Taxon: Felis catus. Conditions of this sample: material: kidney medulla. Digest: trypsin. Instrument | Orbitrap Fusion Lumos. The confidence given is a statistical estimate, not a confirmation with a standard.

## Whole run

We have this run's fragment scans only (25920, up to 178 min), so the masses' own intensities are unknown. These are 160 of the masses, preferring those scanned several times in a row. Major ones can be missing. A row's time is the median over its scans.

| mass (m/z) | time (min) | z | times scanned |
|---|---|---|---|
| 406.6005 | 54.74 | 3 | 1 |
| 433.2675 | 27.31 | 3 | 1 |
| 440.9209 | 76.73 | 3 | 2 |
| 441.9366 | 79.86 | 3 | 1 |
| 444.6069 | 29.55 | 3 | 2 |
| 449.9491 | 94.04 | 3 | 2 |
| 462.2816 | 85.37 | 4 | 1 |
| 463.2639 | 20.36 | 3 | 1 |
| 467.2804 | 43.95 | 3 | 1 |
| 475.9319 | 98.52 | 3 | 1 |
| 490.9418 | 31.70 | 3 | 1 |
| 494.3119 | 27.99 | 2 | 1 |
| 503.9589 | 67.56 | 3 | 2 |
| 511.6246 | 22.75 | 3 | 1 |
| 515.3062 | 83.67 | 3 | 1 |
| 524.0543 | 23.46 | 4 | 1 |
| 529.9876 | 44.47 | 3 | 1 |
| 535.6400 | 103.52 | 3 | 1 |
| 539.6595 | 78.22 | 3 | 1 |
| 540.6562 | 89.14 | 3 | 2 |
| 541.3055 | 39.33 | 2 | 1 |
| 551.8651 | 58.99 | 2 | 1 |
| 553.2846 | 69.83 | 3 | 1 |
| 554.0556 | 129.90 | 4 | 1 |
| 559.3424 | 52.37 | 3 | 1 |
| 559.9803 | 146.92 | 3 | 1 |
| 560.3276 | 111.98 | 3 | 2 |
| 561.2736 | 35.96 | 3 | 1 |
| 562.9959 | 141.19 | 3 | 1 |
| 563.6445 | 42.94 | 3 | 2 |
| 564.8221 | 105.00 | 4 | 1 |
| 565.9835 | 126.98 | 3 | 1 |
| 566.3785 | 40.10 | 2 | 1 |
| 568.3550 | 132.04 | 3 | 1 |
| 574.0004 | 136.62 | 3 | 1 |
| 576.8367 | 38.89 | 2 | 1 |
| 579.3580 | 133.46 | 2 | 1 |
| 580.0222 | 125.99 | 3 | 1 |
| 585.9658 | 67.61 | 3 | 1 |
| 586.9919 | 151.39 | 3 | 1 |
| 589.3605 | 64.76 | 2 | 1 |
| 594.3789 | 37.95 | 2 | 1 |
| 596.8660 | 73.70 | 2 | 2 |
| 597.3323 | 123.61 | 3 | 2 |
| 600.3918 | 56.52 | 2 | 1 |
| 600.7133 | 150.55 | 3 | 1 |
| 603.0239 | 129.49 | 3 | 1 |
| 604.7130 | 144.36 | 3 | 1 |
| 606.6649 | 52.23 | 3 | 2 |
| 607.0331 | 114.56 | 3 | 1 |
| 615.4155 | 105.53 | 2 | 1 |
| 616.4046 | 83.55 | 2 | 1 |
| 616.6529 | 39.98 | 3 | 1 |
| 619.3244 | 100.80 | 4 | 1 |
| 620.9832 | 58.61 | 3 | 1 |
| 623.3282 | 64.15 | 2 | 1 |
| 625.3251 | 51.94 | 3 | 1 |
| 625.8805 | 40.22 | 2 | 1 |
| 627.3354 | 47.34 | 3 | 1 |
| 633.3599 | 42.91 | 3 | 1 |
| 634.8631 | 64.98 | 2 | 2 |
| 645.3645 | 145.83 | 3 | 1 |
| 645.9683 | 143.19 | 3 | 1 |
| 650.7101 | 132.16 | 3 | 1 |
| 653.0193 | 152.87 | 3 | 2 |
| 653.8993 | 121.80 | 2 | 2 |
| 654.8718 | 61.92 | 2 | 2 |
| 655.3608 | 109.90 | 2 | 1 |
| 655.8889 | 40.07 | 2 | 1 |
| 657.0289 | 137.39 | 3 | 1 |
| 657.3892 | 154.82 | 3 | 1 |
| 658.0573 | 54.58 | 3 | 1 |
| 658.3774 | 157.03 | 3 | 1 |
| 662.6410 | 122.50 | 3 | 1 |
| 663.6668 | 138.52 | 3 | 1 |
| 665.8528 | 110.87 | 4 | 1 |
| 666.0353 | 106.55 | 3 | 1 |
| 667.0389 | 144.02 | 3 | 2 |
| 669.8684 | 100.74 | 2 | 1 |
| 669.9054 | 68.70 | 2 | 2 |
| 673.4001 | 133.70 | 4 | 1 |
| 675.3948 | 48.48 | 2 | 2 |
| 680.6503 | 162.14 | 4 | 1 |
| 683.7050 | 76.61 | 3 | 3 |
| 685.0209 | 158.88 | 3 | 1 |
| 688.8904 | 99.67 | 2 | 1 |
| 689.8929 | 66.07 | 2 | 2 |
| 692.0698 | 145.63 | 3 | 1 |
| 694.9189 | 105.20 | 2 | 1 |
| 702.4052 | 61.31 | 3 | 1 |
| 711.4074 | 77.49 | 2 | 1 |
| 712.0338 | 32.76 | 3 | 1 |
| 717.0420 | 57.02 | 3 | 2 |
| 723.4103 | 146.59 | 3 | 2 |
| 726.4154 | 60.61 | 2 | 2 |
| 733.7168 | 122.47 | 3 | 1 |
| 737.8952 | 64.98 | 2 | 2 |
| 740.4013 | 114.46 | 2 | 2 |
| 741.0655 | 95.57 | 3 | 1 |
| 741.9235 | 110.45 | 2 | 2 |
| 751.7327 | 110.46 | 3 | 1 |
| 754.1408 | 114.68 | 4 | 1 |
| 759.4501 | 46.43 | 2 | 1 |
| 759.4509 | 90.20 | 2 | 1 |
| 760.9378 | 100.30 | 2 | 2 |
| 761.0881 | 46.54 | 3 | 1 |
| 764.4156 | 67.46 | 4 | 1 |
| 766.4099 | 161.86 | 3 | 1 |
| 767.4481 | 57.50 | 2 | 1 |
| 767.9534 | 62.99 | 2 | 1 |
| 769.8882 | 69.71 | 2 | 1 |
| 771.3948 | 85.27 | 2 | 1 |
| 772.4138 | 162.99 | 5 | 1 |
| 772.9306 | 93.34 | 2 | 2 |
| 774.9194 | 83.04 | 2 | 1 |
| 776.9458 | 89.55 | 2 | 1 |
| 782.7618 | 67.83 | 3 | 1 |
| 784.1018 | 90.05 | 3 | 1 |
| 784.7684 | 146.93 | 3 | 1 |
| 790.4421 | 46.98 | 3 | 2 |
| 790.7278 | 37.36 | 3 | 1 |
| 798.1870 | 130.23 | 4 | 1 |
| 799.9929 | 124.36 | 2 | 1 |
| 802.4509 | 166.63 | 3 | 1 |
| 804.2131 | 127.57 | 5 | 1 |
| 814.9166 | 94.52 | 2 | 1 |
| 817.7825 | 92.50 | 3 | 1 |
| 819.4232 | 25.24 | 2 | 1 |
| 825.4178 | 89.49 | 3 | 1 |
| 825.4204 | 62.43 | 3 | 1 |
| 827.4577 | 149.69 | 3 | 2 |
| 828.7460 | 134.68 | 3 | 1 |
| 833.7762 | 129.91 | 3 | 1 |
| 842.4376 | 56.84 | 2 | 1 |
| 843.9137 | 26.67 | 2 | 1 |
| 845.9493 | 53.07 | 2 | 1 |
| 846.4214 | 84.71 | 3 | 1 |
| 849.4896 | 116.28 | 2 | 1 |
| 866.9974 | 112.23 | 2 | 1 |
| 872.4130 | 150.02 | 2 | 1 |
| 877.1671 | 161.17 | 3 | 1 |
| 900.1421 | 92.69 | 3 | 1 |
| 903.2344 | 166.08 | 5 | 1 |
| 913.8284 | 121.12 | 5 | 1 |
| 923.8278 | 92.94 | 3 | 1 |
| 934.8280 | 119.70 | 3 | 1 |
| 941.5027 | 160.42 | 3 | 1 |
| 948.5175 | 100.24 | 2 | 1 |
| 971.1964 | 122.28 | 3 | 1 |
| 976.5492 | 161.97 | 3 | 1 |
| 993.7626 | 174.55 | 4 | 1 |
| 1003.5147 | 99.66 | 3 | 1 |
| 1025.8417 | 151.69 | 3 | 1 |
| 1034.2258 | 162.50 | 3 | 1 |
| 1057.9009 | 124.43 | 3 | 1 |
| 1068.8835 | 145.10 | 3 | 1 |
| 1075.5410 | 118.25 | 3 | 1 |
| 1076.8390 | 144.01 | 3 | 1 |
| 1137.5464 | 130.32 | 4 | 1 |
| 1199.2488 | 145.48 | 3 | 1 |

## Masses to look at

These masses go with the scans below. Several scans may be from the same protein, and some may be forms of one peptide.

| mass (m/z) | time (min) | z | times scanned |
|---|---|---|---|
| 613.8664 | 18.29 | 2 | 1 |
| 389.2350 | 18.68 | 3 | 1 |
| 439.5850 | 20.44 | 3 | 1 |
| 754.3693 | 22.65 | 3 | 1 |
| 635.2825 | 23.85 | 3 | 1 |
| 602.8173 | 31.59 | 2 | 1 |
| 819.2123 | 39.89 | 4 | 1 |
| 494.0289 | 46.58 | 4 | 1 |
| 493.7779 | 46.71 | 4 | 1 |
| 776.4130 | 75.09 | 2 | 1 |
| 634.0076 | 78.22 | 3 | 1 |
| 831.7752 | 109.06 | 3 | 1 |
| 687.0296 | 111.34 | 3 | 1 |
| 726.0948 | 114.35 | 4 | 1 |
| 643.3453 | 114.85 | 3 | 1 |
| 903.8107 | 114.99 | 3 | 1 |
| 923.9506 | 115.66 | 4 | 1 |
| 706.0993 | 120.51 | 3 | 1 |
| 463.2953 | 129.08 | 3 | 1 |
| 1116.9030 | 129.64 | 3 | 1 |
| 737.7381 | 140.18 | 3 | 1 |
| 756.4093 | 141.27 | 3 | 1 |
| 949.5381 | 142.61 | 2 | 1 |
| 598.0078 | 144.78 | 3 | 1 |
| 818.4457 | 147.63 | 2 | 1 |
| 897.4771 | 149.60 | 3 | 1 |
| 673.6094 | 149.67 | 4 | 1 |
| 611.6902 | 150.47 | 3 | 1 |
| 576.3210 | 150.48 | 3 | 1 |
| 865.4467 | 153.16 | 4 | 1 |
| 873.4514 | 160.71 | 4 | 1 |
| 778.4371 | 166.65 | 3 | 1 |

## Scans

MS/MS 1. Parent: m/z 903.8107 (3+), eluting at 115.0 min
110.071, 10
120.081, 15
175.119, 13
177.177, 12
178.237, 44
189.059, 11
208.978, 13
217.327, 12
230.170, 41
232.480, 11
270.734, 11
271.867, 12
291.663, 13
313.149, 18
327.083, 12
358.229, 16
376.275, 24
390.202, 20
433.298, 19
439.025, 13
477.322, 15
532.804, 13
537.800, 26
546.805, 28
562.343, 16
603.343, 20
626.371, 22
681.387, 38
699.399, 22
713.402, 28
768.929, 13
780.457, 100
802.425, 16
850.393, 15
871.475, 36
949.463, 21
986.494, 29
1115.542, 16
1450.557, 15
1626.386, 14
Peptide: [TMT6plex]-QHSVVPSQIFELEDGTSSYK[TMT6plex] (99%)
What each peak is: imm H (110.071), imm F (120.081), tag ion (230.170), b(3)^2 (291.663), internal PSQ (313.149), b(1) (358.229), y(1) (376.275), internal IFE (390.202), b(8)-18^2 (537.800), b(8)^2 (546.805), b(9)^2 (603.343), y(3) (626.371), b(4) (681.387), y(4) (713.402), b(5) (780.457), y(6) (871.475), y(7) (986.494), y(8) (1115.542)

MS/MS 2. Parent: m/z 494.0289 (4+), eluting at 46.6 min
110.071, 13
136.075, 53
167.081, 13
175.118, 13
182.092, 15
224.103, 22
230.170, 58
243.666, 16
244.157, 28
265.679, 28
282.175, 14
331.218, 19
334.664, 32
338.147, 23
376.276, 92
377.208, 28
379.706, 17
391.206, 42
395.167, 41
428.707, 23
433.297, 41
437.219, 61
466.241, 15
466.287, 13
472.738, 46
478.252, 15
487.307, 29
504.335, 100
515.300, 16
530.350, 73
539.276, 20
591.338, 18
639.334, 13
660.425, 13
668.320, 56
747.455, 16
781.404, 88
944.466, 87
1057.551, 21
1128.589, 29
Peptide: [TMT6plex]-HGDEIYIAPSGVQK[TMT6plex] with an M+1 precursor (99%)
What each peak is: imm H (110.071), imm Y (136.075), tag ion (230.170), y(2)-17^2 (244.157), b(4)^2 (334.664), y(1) (376.276), b(5)^2 (391.206), b(6)^2 (472.738), y(2)-17 (487.307), y(2) (504.335), b(3) (539.276), y(4) (660.425), b(4) (668.320), y(5) (747.455), b(5) (781.404), b(6) (944.466), b(7) (1057.551), b(8) (1128.589)

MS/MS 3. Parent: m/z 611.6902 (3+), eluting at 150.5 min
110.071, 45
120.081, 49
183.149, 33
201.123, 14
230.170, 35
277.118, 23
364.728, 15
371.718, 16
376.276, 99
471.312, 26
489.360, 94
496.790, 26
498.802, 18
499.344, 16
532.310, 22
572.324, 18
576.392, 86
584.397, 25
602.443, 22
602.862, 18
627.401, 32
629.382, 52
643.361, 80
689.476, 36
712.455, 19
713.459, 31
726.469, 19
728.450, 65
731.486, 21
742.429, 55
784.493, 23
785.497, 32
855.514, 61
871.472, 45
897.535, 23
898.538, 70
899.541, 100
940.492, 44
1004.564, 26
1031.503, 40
Peptide: [TMT6plex]-VNEAVEC[Carbamidomethyl]LLSLK[TMT6plex] (99%)
What each peak is: tag ion (230.170), y(1) (376.276), y(2) (489.360), b(3) (572.324), y(3) (576.392), b(4) (643.361), y(4) (689.476), b(5) (742.429), b(6) (871.472), b(7) (1031.503)

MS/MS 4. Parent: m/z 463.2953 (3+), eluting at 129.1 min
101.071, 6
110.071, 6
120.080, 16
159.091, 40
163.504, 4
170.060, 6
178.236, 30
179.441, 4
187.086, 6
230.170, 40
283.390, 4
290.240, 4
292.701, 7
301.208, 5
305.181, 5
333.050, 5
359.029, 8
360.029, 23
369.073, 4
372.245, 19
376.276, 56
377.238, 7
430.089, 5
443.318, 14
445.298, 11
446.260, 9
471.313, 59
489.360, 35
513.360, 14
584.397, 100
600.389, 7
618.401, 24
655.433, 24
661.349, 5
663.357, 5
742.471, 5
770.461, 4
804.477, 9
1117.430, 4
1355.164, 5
Peptide: [TMT6plex]-AAVLWELK[TMT6plex] (99%)
What each peak is: imm W (159.091), tag ion (230.170), b(1) (301.208), b(2) (372.245), y(1) (376.276), a(3) (443.318), b(3) (471.313), y(2) (489.360), b(4) (584.397), y(3)-18 (600.389), y(3) (618.401), y(4) (804.477)

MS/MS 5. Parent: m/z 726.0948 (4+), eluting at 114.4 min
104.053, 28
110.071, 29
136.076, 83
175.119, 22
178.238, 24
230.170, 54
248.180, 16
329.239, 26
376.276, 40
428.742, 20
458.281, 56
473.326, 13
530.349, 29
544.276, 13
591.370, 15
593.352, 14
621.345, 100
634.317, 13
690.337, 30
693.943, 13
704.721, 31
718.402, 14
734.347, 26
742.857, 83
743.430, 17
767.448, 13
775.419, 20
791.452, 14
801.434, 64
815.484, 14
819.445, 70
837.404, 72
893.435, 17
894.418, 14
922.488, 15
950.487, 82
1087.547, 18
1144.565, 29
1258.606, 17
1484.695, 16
Peptide: [TMT6plex]-VEYPTMYSTDPENGHLFNC[Carbamidomethyl]IQR with an M+1 precursor (99%)
What each peak is: imm M (104.053), imm H (110.071), imm Y (136.076), y(1) (175.119), tag ion (230.170), b(1) (329.239), b(2) (458.281), y(8)^2 (544.276), a(3) (593.352), b(3) (621.345), y(5) (690.337), b(4) (718.402), y(12)-17^2 (734.347), y(12)^2 (742.857), a(5) (791.452), b(5)-18 (801.434), b(5) (819.445), y(6) (837.404), y(15)^2 (894.418), a(6) (922.488), b(6) (950.487), y(8) (1087.547), y(9) (1144.565), y(10) (1258.606), y(12) (1484.695)

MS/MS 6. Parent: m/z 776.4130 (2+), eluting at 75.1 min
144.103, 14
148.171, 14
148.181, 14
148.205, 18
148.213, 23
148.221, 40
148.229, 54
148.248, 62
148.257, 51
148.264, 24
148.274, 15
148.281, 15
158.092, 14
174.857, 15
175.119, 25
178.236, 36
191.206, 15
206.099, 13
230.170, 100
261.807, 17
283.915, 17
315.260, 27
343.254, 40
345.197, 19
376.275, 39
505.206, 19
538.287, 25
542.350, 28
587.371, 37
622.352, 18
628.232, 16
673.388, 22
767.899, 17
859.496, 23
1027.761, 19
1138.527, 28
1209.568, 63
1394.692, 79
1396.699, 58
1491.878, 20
Peptide: [TMT6plex]-LAQMSVC[Carbamidomethyl]SSLAR (99%)
What each peak is: y(1)-17 (158.092), y(1) (175.119), tag ion (230.170), a(1) (315.260), b(1) (343.254), b(3) (542.350), b(4) (673.388), precursor-17^2 (767.899), b(6) (859.496), y(10) (1138.527), y(11) (1209.568)

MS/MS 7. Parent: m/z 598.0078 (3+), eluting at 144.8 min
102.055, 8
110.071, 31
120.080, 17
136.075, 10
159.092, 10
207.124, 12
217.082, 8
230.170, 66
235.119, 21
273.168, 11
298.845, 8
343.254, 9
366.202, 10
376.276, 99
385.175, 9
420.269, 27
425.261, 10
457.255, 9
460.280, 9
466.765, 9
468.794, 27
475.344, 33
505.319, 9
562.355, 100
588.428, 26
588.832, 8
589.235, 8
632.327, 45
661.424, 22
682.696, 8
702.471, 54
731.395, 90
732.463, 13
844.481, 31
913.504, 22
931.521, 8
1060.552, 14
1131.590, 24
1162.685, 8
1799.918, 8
Peptide: [TMT6plex]-IC[Carbamidomethyl]EVISEAVWK[TMT6plex] (99%)
What each peak is: imm E (102.055), imm W (159.092), internal SE (217.082), tag ion (230.170), y(2)-17^2 (273.168), b(1) (343.254), y(1) (376.276), y(2) (562.355), b(3) (632.327), y(3) (661.424), b(4) (731.395), y(4) (732.463), b(5) (844.481), b(6)-18 (913.504), b(6) (931.521), b(7) (1060.552), b(8) (1131.590)

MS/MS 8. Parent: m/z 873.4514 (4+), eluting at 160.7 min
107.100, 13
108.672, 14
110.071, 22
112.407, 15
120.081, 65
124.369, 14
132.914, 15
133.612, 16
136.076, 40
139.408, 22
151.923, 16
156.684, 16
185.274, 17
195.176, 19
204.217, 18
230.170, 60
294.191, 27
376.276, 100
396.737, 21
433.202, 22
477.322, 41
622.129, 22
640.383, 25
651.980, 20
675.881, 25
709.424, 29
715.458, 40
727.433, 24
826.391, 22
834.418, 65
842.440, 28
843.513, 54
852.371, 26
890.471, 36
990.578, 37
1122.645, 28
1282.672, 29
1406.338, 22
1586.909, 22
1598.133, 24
Peptide: [TMT6plex]-SALTIQFIQSYFVSDYDPTIEDSYTK[TMT6plex] with an M+1 precursor (90%)
What each peak is: imm F (120.081), imm Y (136.076), tag ion (230.170), y(1) (376.276), y(2) (477.322), y(3) (640.383), b(5) (715.458), y(4) (727.433), y(5) (842.440), b(6) (843.513), b(7) (990.578), y(9) (1282.672)

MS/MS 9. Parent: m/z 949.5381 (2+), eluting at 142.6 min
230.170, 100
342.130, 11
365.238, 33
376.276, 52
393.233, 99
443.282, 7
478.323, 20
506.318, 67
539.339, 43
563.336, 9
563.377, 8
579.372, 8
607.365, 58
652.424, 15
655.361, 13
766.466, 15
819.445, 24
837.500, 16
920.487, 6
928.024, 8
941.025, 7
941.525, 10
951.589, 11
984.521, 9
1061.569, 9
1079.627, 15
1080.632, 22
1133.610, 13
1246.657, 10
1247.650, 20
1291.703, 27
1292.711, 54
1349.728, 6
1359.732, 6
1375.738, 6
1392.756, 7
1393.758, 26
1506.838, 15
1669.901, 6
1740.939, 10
Peptide: [TMT6plex]-YITPDELANLYK[TMT6plex] (99%)
What each peak is: tag ion (230.170), internal PDE (342.130), a(1) (365.238), y(1) (376.276), b(1) (393.233), a(2) (478.323), b(2) (506.318), y(2) (539.339), a(3) (579.372), b(3) (607.365), y(3) (652.424), y(4) (766.466), b(5) (819.445), y(5) (837.500), precursor-17^2 (941.025), precursor-17^2 M+1 (941.525), b(7) (1061.569), y(7) (1079.627), b(9) (1246.657), y(9) (1291.703), b(10) (1359.732), y(10)-17 (1375.738), y(10) (1392.756)

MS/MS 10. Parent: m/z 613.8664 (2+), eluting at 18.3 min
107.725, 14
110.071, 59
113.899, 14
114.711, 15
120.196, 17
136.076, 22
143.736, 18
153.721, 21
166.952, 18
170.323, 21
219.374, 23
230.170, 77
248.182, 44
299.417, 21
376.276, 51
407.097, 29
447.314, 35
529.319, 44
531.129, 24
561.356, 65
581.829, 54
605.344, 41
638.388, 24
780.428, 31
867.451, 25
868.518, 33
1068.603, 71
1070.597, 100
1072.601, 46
Peptide: [TMT6plex]-EGLHNAK[TMT6plex] (99%)
What each peak is: imm H (110.071), tag ion (230.170), y(1) (376.276), y(2) (447.314), b(3) (529.319), y(3) (561.356), b(5) (780.428), y(6) (868.518)

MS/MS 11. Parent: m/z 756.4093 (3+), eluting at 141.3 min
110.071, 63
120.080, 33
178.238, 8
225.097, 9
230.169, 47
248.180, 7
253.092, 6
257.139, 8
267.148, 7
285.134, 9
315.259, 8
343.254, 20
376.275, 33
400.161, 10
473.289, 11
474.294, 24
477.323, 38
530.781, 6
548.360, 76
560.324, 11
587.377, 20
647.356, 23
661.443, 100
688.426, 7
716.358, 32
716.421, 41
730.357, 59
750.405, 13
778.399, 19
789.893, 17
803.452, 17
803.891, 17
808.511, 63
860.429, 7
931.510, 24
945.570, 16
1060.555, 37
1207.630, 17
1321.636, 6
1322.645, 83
Peptide: [TMT6plex]-LMLESQEFDHFLATK[TMT6plex] (99%)
What each peak is: imm H (110.071), imm F (120.080), internal DH-28 (225.097), tag ion (230.169), internal DH (253.092), internal HF-28 (257.139), internal HF (285.134), a(1) (315.259), b(1) (343.254), y(1) (376.275), internal FDH (400.161), y(6)^2 (473.289), b(2) (474.294), y(2) (477.323), y(3) (548.360), b(3) (587.377), y(4) (661.443), a(4) (688.426), b(4) (716.421), b(10)^2 (730.357), precursor-18^3 (750.405), b(5) (803.452), b(11)^2 (803.891), y(5) (808.511), b(12)^2 (860.429), b(6) (931.510), y(6) (945.570), b(7) (1060.555), b(8) (1207.630), b(9) (1322.645)

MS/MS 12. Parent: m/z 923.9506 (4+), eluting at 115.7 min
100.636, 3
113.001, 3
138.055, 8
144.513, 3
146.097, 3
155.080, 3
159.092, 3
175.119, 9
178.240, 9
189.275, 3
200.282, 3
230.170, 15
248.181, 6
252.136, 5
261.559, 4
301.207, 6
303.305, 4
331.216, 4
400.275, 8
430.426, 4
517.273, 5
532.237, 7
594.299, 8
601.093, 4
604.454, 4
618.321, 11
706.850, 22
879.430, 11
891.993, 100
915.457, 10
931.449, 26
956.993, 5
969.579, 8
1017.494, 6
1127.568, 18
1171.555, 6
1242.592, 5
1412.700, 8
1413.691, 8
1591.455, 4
Peptide: [TMT6plex]-TGPPC[Carbamidomethyl]HPGPGPQPPGPSWPATFDPVPTDTPTGSR with an M+1 precursor (90%)
What each peak is: imm W (159.092), y(1) (175.119), tag ion (230.170), internal GPP (252.136), b(1) (331.216), y(5) (517.273), internal PATFD (532.237), b(10)^2 (594.299), y(6) (618.321), b(12)^2 (706.850), b(6) (879.430), b(17)-18^2 (915.457), y(9) (931.449), b(18)^2 (1017.494), y(11) (1127.568), y(12) (1242.592), b(12) (1412.700)

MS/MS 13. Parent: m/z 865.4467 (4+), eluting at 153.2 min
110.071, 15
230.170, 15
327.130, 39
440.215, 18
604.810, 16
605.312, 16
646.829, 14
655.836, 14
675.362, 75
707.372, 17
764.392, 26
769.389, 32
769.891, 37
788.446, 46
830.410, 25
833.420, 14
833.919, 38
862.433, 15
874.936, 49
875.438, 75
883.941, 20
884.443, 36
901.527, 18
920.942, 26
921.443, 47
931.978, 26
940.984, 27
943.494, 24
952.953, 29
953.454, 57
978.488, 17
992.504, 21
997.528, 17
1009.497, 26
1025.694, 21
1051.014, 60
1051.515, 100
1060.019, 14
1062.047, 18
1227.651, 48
Peptide: [TMT6plex]-GYWAGLDASAQTTSHELTIPNDLIGC[Carbamidomethyl]IIGR (90%)
What each peak is: imm H (110.071), tag ion (230.170), internal PND (327.130), internal IPND (440.215), y(6) (675.362), b(4) (707.372), b(5) (764.392), y(7) (788.446), y(8) (901.527), b(16)^2 (952.953), b(16)^2 M+1 (953.454), b(7) (992.504), b(17)^2 (1009.497), b(18)-18^2 (1051.014), b(18)-17^2 (1051.515), b(18)^2 (1060.019), y(11) (1227.651)

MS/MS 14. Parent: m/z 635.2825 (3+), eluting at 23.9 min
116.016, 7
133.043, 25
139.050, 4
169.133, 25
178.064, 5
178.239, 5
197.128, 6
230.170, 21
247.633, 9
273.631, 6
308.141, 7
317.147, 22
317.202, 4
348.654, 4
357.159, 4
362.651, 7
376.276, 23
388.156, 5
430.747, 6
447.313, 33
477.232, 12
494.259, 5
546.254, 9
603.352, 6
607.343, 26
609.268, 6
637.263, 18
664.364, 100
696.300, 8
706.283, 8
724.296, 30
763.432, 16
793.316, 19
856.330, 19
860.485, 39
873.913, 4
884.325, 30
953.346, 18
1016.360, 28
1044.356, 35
Peptide: [TMT6plex]-SC[Carbamidomethyl]C[Carbamidomethyl]SC[Carbamidomethyl]C[Carbamidomethyl]PVGC[Carbamidomethyl]AK[TMT6plex] (99%)
What each peak is: imm C(cam) (133.043), internal PV-28 (169.133), internal PV (197.128), tag ion (230.170), b(1) (317.202), internal C[Carbamidomethyl]PV (357.159), y(1) (376.276), y(6)^2 (430.747), y(2) (447.313), b(2) (477.232), y(3) (607.343), a(3) (609.268), b(3) (637.263), y(4) (664.364), a(4) (696.300), b(4)-18 (706.283), b(4) (724.296), y(5) (763.432), a(5) (856.330), y(6) (860.485), b(5) (884.325), a(6) (1016.360), b(6) (1044.356)

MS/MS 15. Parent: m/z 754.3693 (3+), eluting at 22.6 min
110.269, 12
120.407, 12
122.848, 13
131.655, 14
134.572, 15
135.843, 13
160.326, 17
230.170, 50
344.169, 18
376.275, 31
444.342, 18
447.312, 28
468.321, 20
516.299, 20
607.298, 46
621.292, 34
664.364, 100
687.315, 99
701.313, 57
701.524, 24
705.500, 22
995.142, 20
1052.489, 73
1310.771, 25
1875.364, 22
Against scan 14, this peptide measures about 357.26 Da heavier. Recurring here: scan 14's y(1), y(2) and y(4).
Peptide: [TMT6plex]-K[TMT6plex]SC[Carbamidomethyl]C[Carbamidomethyl]SC[Carbamidomethyl]C[Carbamidomethyl]PVGC[Carbamidomethyl]AK[TMT6plex] (90%)
What each peak is: tag ion (230.170), y(1) (376.275), y(2) (447.312), b(6)^2 (621.292), y(4) (664.364), b(7)^2 (701.313)

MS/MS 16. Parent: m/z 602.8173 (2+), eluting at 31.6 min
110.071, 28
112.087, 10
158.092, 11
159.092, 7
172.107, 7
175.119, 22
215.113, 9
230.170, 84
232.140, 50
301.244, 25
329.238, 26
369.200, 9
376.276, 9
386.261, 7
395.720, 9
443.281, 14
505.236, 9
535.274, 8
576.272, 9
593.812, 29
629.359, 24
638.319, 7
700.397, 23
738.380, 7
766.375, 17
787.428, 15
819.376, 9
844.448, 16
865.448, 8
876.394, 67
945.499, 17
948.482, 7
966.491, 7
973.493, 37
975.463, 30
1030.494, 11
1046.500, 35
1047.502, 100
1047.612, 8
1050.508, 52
Peptide: [TMT6plex]-VGGWASGEGR (99%)
What each peak is: imm R-17 (112.087), y(1)-17 (158.092), imm W (159.092), y(1) (175.119), y(2)-17 (215.113), tag ion (230.170), y(2) (232.140), a(1) (301.244), b(1) (329.238), b(2) (386.261), b(3) (443.281), y(5) (505.236), y(6) (576.272), precursor-18^2 (593.812), b(4) (629.359), b(5) (700.397), b(6) (787.428), y(8) (819.376), b(7) (844.448), y(9) (876.394), a(8) (945.499), b(8) (973.493)

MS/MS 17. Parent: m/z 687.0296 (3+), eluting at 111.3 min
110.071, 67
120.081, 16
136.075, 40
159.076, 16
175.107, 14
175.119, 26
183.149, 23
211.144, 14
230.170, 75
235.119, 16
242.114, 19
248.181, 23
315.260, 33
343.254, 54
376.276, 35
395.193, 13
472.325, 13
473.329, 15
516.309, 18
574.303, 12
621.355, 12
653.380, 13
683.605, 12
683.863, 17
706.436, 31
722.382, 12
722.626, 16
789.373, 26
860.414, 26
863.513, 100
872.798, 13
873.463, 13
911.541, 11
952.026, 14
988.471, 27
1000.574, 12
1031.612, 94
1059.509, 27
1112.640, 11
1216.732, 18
Peptide: [TMT6plex]-C[Carbamidomethyl]EVNGAQAHPLFAFLR (90%)
What each peak is: imm H (110.071), imm F (120.081), y(1) (175.119), tag ion (230.170), y(5) (653.380), b(5) (789.373), b(6) (860.414), y(7) (863.513), b(7) (988.471), y(8) (1000.574), b(8) (1059.509)

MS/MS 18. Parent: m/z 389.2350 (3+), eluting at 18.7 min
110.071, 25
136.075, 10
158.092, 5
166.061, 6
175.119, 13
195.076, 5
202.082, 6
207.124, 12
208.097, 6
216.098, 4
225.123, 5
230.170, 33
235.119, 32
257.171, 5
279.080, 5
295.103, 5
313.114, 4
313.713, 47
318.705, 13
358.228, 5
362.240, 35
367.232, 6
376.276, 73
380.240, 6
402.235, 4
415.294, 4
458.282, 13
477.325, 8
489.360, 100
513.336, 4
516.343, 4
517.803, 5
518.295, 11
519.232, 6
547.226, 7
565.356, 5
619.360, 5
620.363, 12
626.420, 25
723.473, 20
Peptide: unidentified

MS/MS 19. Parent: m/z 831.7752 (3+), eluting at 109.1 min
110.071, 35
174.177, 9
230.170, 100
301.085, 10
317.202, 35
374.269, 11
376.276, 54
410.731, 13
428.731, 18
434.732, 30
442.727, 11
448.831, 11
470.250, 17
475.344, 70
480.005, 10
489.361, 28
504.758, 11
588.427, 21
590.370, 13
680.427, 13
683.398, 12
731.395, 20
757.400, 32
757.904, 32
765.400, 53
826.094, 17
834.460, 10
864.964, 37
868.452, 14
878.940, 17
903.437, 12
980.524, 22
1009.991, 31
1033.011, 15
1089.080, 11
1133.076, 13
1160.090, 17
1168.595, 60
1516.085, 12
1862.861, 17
Peptide: [TMT6plex]-SIYGDK[TMT6plex]FEDENFDVK[TMT6plex] (99%)
What each peak is: tag ion (230.170), b(1) (317.202), y(1) (376.276), y(2) (475.344), y(3) (590.370), b(9)^2 (757.400), b(9)^2 M+1 (757.904), b(5) (765.400), precursor-17^3 (826.094), y(5)-17 (834.460), y(10)^2 (864.964), b(11)^2 (878.940), y(6) (980.524), b(13)^2 (1009.991)

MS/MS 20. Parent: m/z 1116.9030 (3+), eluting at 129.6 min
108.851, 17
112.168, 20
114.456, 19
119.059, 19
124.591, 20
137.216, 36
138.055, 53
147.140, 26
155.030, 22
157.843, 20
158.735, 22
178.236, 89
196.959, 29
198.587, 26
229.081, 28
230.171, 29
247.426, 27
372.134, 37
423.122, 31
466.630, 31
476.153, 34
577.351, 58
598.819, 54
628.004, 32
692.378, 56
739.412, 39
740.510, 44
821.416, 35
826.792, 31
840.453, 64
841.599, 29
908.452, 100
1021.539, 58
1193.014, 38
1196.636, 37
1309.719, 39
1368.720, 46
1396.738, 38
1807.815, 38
Peptide: [TMT6plex]-IMHQTVQELSPNC[Carbamidomethyl]NVSFLLSEDGSGK[TMT6plex] (90%)
What each peak is: tag ion (230.171), internal PNC[Carbamidomethyl] (372.134), y(4) (577.351), b(8)^2 (598.819), y(5) (692.378), b(4) (739.412), y(6) (821.416), b(5) (840.453), y(7) (908.452), y(8) (1021.539), b(8) (1196.636), b(9) (1309.719), y(11) (1368.720), b(10) (1396.738)

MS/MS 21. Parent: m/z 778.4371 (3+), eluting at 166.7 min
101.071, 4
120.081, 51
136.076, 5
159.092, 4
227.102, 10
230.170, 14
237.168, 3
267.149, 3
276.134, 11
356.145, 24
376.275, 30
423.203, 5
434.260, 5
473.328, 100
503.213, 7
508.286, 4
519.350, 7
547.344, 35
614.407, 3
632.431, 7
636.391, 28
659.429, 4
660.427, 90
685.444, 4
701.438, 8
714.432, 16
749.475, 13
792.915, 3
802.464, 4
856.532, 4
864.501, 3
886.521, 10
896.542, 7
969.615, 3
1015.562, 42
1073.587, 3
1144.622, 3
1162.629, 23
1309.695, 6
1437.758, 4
Peptide: [TMT6plex]-FGLIPEEFFQFLYPK[TMT6plex] (99%)
What each peak is: imm Q (101.071), imm F (120.081), imm Y (136.076), internal PE (227.102), tag ion (230.170), y(2)^2 (237.168), internal FQ (276.134), internal PEE (356.145), y(1) (376.275), internal FFQ (423.203), b(2) (434.260), y(2) (473.328), internal PEEF (503.213), a(3) (519.350), b(3) (547.344), a(4) (632.431), y(3) (636.391), b(4) (660.427), y(4) (749.475), b(6) (886.521), y(5) (896.542), b(7) (1015.562), b(8)-18 (1144.622), b(8) (1162.629), b(9) (1309.695), b(10) (1437.758)

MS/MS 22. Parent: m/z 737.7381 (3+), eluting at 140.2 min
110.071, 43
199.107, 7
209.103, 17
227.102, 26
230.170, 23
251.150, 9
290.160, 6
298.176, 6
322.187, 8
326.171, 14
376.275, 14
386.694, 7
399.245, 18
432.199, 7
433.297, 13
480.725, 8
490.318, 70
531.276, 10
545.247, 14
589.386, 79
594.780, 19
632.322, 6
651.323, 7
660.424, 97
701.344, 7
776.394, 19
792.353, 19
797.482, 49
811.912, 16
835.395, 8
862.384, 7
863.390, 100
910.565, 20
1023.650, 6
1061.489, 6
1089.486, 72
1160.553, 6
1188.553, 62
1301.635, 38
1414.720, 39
Peptide: [TMT6plex]-WDTC[Carbamidomethyl]APEVILHAVGGK[TMT6plex] (99%)
What each peak is: imm H (110.071), internal PE-28 (199.107), internal HA (209.103), internal PE (227.102), tag ion (230.170), internal LH (251.150), internal LHA (322.187), internal PEV (326.171), y(1) (376.275), y(6)^2 (399.245), y(2) (433.297), y(3) (490.318), b(2) (531.276), y(4) (589.386), b(3) (632.322), y(5) (660.424), b(11)^2 (776.394), b(4) (792.353), y(6) (797.482), b(12)^2 (811.912), a(5) (835.395), b(5) (863.390), y(7) (910.565), y(8) (1023.650), a(7) (1061.489), b(7) (1089.486), a(8) (1160.553), b(8) (1188.553), b(9) (1301.635), b(10) (1414.720)

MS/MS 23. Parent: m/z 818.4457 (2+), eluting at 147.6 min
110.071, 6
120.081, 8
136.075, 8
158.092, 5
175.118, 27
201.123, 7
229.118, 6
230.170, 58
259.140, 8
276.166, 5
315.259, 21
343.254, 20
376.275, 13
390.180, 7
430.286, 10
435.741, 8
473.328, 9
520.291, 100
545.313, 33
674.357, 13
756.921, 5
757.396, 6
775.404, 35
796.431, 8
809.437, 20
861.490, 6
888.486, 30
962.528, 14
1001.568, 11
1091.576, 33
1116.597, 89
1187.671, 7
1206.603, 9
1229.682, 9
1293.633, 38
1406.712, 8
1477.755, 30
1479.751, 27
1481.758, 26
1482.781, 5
Peptide: [TMT6plex]-LSDETLIDIMTR (99%)
What each peak is: y(1)-17 (158.092), y(1) (175.118), internal ID-28 (201.123), internal ID (229.118), tag ion (230.170), y(2)-17 (259.140), y(2) (276.166), a(1) (315.259), b(1) (343.254), y(3)-17 (390.180), b(2) (430.286), y(4) (520.291), b(3) (545.313), b(4) (674.357), b(5)-18 (757.396), b(5) (775.404), precursor-18^2 (809.437), y(7) (861.490), b(6) (888.486), y(8) (962.528), b(7) (1001.568), y(9) (1091.576), b(8) (1116.597), y(10) (1206.603), b(9) (1229.682), y(11) (1293.633)

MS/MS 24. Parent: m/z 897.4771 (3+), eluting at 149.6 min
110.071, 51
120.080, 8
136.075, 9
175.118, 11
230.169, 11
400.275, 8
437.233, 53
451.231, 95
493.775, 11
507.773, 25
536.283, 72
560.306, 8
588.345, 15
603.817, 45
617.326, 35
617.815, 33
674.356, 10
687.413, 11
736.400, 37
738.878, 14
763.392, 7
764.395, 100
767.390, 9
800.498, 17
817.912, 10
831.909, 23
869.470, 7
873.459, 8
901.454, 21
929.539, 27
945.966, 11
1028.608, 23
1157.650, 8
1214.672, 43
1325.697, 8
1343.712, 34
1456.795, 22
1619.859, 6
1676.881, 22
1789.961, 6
Peptide: [TMT6plex]-AVC[Carbamidomethyl]GFHLGYLEGEVELVSGVVAR (99%)
What each peak is: imm H (110.071), imm F (120.080), imm Y (136.075), y(1) (175.118), tag ion (230.169), b(2) (400.275), b(6)^2 (451.231), b(7)^2 (507.773), b(8)^2 (536.283), b(3) (560.306), y(6) (588.345), b(4) (617.326), b(9)^2 (617.815), b(10)^2 (674.356), y(7) (687.413), a(5) (736.400), b(11)^2 (738.878), b(5) (764.395), b(12)^2 (767.390), y(8) (800.498), b(13)^2 (831.909), a(6) (873.459), b(6) (901.454), y(9) (929.539), b(15)^2 (945.966), y(10) (1028.608), y(11) (1157.650), y(12) (1214.672), y(13)-18 (1325.697), y(13) (1343.712), y(14) (1456.795), y(15) (1619.859), y(16) (1676.881), y(17) (1789.961)

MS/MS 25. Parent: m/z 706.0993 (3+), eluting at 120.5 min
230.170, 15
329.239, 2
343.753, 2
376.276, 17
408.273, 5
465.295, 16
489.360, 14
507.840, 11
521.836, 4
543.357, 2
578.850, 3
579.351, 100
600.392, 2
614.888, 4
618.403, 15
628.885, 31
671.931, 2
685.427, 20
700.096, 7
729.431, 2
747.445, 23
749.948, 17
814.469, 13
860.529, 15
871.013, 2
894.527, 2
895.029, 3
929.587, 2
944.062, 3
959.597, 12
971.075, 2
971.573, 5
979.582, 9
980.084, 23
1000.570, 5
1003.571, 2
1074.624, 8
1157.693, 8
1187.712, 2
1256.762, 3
Peptide: [TMT6plex]-VK[TMT6plex]ENIDVLEELK[TMT6plex] (99%)
What each peak is: tag ion (230.170), b(1) (329.239), b(2)^2 (343.753), y(1) (376.276), b(3)^2 (408.273), b(4)^2 (465.295), y(2) (489.360), b(5)^2 (521.836), b(6)^2 (579.351), y(3)-18 (600.392), y(3) (618.403), b(7)^2 (628.885), b(8)^2 (685.427), precursor-18^3 (700.096), y(4)-18 (729.431), y(4) (747.445), b(9)^2 (749.948), b(10)^2 (814.469), y(5) (860.529), b(11)^2 (871.013), y(11)^2 (894.527), y(11)^2 M+1 (895.029), b(4) (929.587), y(6) (959.597), y(7) (1074.624), b(6) (1157.693), y(8) (1187.712), b(7) (1256.762)

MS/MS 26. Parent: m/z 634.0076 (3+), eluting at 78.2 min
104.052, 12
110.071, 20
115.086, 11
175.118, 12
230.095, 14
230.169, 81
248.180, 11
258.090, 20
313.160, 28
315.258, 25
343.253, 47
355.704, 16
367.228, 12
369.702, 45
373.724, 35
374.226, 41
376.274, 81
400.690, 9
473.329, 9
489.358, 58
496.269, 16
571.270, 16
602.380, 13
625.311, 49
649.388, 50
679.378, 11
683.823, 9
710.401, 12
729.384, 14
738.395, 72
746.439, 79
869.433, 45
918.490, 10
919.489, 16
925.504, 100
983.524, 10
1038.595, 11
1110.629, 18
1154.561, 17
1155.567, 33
Peptide: [TMT6plex]-HEELMLGDPC[Carbamidomethyl]LK[TMT6plex] (99%)
What each peak is: imm M (104.052), imm H (110.071), internal PC[Carbamidomethyl]-28 (230.095), tag ion (230.169), internal PC[Carbamidomethyl] (258.090), b(3)^2 (313.160), b(1) (367.228), b(4)^2 (369.702), y(4)^2 (373.724), y(1) (376.274), y(2) (489.358), b(2) (496.269), b(3) (625.311), y(3) (649.388), a(4) (710.401), b(4) (738.395), y(4) (746.439), b(5) (869.433), y(6) (918.490), b(8) (1154.561)

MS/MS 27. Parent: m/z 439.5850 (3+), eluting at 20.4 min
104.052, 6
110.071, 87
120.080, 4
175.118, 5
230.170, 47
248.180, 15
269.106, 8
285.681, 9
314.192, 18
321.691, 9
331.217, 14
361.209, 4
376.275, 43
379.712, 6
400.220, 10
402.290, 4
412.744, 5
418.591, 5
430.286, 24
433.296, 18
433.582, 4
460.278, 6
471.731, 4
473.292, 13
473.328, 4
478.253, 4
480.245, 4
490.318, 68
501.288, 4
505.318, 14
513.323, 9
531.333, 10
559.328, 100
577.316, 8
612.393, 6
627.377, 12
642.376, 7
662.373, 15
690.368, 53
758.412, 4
Peptide: [TMT6plex]-TVEMHNK[TMT6plex] (99%)
What each peak is: imm M (104.052), imm H (110.071), tag ion (230.170), internal MH (269.106), y(3)^2 (314.192), b(1) (331.217), y(1) (376.275), y(4)^2 (379.712), a(2) (402.290), b(2) (430.286), precursor-18^3 (433.582), y(2)-17 (473.292), y(2) (490.318), a(3) (531.333), b(3) (559.328), y(3) (627.377), a(4) (662.373), b(4) (690.368), y(4) (758.412)

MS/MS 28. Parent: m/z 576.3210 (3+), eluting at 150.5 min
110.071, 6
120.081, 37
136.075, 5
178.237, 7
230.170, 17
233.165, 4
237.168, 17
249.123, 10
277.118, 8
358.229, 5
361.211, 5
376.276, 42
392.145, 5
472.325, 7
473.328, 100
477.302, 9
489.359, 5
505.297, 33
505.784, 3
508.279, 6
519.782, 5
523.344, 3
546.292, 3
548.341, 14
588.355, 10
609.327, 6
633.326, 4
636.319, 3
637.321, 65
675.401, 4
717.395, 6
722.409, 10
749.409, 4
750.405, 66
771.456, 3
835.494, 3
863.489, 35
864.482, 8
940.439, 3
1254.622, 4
Peptide: [TMT6plex]-MFEIIFEDPK[TMT6plex] (99%)
What each peak is: imm F (120.081), tag ion (230.170), y(2)^2 (237.168), internal FE-28 (249.123), internal FE (277.118), b(1) (361.211), y(1) (376.276), internal FED (392.145), y(2) (473.328), b(2) (508.279), y(3) (588.355), a(3) (609.327), b(3) (637.321), y(4) (717.395), a(4) (722.409), b(4) (750.405), a(5) (835.494), b(5) (863.489), b(8) (1254.622)

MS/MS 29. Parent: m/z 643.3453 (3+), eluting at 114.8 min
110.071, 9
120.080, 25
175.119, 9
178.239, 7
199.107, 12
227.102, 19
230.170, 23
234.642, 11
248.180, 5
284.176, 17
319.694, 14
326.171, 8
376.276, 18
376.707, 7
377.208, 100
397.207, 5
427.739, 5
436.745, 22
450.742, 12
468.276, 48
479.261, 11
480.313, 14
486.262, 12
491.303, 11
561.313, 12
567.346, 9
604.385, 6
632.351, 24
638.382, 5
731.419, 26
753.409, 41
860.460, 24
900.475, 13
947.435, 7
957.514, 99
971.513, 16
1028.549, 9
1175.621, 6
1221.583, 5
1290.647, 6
Peptide: [TMT6plex]-THVADFAPEVAWVTR (99%)
What each peak is: imm H (110.071), imm F (120.080), y(1) (175.119), internal PE-28 (199.107), internal PE (227.102), tag ion (230.170), b(2)^2 (234.642), b(3)^2 (284.176), b(4)^2 (319.694), internal PEV (326.171), b(5)^2 (377.208), internal APEV (397.207), b(6)^2 (450.742), b(2) (468.276), y(8)^2 (479.261), b(7)^2 (486.262), y(4) (561.313), b(3) (567.346), y(5) (632.351), b(4) (638.382), y(6) (731.419), b(5) (753.409), y(7) (860.460), b(6) (900.475), y(8) (957.514), b(7) (971.513), y(9) (1028.549), y(10) (1175.621), y(11) (1290.647)

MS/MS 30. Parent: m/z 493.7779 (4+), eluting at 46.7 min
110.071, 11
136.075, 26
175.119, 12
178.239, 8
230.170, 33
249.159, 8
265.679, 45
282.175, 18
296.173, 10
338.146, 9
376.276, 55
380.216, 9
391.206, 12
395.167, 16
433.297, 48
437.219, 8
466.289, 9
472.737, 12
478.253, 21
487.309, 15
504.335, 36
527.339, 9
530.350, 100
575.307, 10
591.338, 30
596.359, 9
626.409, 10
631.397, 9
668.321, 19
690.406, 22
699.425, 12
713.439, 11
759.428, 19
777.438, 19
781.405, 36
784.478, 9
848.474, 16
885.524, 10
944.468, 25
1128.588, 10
Peptide: [TMT6plex]-HGDEIYIAPSGVQK[TMT6plex] (90%)
What each peak is: imm H (110.071), imm Y (136.075), tag ion (230.170), y(1) (376.276), b(5)^2 (391.206), b(6)^2 (472.737), y(2)-17 (487.309), y(2) (504.335), b(4) (668.321), b(5) (781.405), b(6) (944.468), b(8) (1128.588)

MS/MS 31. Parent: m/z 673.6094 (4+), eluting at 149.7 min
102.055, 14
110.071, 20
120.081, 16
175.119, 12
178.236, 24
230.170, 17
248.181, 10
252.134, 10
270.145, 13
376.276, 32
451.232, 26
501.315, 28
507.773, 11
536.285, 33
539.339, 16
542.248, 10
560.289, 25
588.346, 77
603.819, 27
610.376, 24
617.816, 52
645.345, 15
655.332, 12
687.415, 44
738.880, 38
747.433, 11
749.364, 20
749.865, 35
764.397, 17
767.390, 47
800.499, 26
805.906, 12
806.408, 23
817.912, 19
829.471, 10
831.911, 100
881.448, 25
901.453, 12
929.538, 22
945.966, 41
Peptide: [TMT6plex]-AVC[Carbamidomethyl]GFHLGYLEGEVELVSGVVAR with an M+1 precursor (99%)
What each peak is: imm E (102.055), imm H (110.071), imm F (120.081), y(1) (175.119), tag ion (230.170), b(6)^2 (451.232), y(5) (501.315), b(7)^2 (507.773), b(8)^2 (536.285), y(6) (588.346), b(9)^2 (617.816), y(7) (687.415), b(11)^2 (738.880), b(5) (764.397), b(12)^2 (767.390), y(8) (800.499), b(13)^2 (831.911), b(14)^2 (881.448), b(6) (901.453), y(9) (929.538), b(15)^2 (945.966)

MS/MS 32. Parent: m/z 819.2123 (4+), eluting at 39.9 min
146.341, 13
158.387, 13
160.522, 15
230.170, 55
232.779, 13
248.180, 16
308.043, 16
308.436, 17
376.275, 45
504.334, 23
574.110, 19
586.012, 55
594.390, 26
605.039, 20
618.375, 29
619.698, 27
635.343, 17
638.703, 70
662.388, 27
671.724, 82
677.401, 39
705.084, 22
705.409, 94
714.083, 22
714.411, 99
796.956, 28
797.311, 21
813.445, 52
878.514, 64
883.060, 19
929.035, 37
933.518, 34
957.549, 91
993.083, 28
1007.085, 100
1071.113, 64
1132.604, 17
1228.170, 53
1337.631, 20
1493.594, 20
Peptide: [TMT6plex]-K[TMT6plex]NEK[TMT6plex]PLENDTGVQAQDISNQK[TMT6plex] with an M+1 precursor (99%)
What each peak is: tag ion (230.170), y(1) (376.275), y(2) (504.334), b(9)^3 (586.012), b(4)^2 (594.390), y(3) (618.375), b(10)^3 (619.698), b(11)^3 (638.703), b(12)^3 (671.724), y(4) (705.409), b(13)^3 (714.411), b(9)^2 (878.514), b(10)^2 (929.035), y(6) (933.518), b(11)^2 (957.549), b(12)^2 (1007.085), b(13)^2 (1071.113), b(16)^2 (1228.170)

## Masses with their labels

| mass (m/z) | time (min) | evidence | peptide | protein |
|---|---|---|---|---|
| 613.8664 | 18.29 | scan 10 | [TMT6plex]-EGLHNAK[TMT6plex] | HK1 |
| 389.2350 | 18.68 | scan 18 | unknown | - |
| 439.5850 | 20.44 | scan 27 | [TMT6plex]-TVEMHNK[TMT6plex] | HK1 |
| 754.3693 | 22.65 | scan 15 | [TMT6plex]-K[TMT6plex]SC[Carbamidomethyl]C[Carbamidomethyl]SC[Carbamidomethyl]C[Carbamidomethyl]PVGC[Carbamidomethyl]AK[TMT6plex] | Metallothionein (A0ABI7W1D2) |
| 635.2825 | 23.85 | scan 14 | [TMT6plex]-SC[Carbamidomethyl]C[Carbamidomethyl]SC[Carbamidomethyl]C[Carbamidomethyl]PVGC[Carbamidomethyl]AK[TMT6plex] | Metallothionein (A0ABI7W1D2) |
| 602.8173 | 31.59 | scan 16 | [TMT6plex]-VGGWASGEGR | HOGA1 |
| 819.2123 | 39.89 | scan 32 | [TMT6plex]-K[TMT6plex]NEK[TMT6plex]PLENDTGVQAQDISNQK[TMT6plex] with an M+1 precursor | RANBP2 |
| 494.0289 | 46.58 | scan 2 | [TMT6plex]-HGDEIYIAPSGVQK[TMT6plex] with an M+1 precursor | APIP |
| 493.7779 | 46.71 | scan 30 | [TMT6plex]-HGDEIYIAPSGVQK[TMT6plex] | APIP |
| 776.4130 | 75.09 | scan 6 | [TMT6plex]-LAQMSVC[Carbamidomethyl]SSLAR | BPNT1 |
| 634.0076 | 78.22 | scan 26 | [TMT6plex]-HEELMLGDPC[Carbamidomethyl]LK[TMT6plex] | EPRS1 |
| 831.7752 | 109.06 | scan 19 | [TMT6plex]-SIYGDK[TMT6plex]FEDENFDVK[TMT6plex] | RANBP2 |
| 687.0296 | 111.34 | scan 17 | [TMT6plex]-C[Carbamidomethyl]EVNGAQAHPLFAFLR | GPX1 |
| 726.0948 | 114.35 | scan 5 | [TMT6plex]-VEYPTMYSTDPENGHLFNC[Carbamidomethyl]IQR with an M+1 precursor | MGST3 |
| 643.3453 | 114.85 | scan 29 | [TMT6plex]-THVADFAPEVAWVTR | EPRS1 |
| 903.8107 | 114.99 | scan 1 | [TMT6plex]-QHSVVPSQIFELEDGTSSYK[TMT6plex] | HNRNPLL |
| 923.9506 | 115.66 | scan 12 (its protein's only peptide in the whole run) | [TMT6plex]-TGPPC[Carbamidomethyl]HPGPGPQPPGPSWPATFDPVPTDTPTGSR with an M+1 precursor | PPP6R1 (rests on one peptide) |
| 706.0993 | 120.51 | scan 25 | [TMT6plex]-VK[TMT6plex]ENIDVLEELK[TMT6plex] | HPD |
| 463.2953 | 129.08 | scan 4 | [TMT6plex]-AAVLWELK[TMT6plex] | ADH1C |
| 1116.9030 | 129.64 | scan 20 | [TMT6plex]-IMHQTVQELSPNC[Carbamidomethyl]NVSFLLSEDGSGK[TMT6plex] | HK1 |
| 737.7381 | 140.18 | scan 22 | [TMT6plex]-WDTC[Carbamidomethyl]APEVILHAVGGK[TMT6plex] | BPNT1 |
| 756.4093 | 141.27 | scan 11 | [TMT6plex]-LMLESQEFDHFLATK[TMT6plex] | DHTKD1 |
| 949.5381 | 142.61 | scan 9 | [TMT6plex]-YITPDELANLYK[TMT6plex] | ENO1 |
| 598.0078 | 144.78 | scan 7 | [TMT6plex]-IC[Carbamidomethyl]EVISEAVWK[TMT6plex] | TPP2 |
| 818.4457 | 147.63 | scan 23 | [TMT6plex]-LSDETLIDIMTR | HK1 |
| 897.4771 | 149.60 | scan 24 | [TMT6plex]-AVC[Carbamidomethyl]GFHLGYLEGEVELVSGVVAR | VAT1 |
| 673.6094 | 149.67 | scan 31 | [TMT6plex]-AVC[Carbamidomethyl]GFHLGYLEGEVELVSGVVAR with an M+1 precursor | VAT1 |
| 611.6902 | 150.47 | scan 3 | [TMT6plex]-VNEAVEC[Carbamidomethyl]LLSLK[TMT6plex] | EPRS1 |
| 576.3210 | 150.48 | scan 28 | [TMT6plex]-MFEIIFEDPK[TMT6plex] | EPRS1 |
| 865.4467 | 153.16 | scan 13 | [TMT6plex]-GYWAGLDASAQTTSHELTIPNDLIGC[Carbamidomethyl]IIGR | PCBP2 |
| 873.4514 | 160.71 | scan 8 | [TMT6plex]-SALTIQFIQSYFVSDYDPTIEDSYTK[TMT6plex] with an M+1 precursor | RRAS |
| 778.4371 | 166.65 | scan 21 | [TMT6plex]-FGLIPEEFFQFLYPK[TMT6plex] | ATP5PB |

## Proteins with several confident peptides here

- Scans 3, 26, 28 and 29: 4 peptides of Glutamate--tRNA ligase (EPRS1, A0ABI7W2Q3). These scans cover residues 658-669, 856-867, 1098-1112 and 1257-1266 of its 1576 residues.
- Scans 6 and 22: 2 peptides of 3'(2'),5'-bisphosphate nucleotidase 1 (BPNT1, A0ABI7W311). These scans cover residues 53-64 and 246-261 of its 308 residues.
- Scans 10, 20, 23 and 27: 4 peptides of hexokinase (HK1, A0ABI7Y7U3). These scans cover residues 170-181, 486-492, 691-697 and 1013-1038 of its 1056 residues.
- Scans 14 and 15: 2 peptides of Metallothionein (A0ABI7W1D2). These scans cover residues 221-233 of its 251 residues.
- Scans 19 and 32: 2 peptides of RAN binding protein 2 (RANBP2, A0ABI7W1R7). These scans cover residues 1735-1755 and 2982-2996 of its 3069 residues.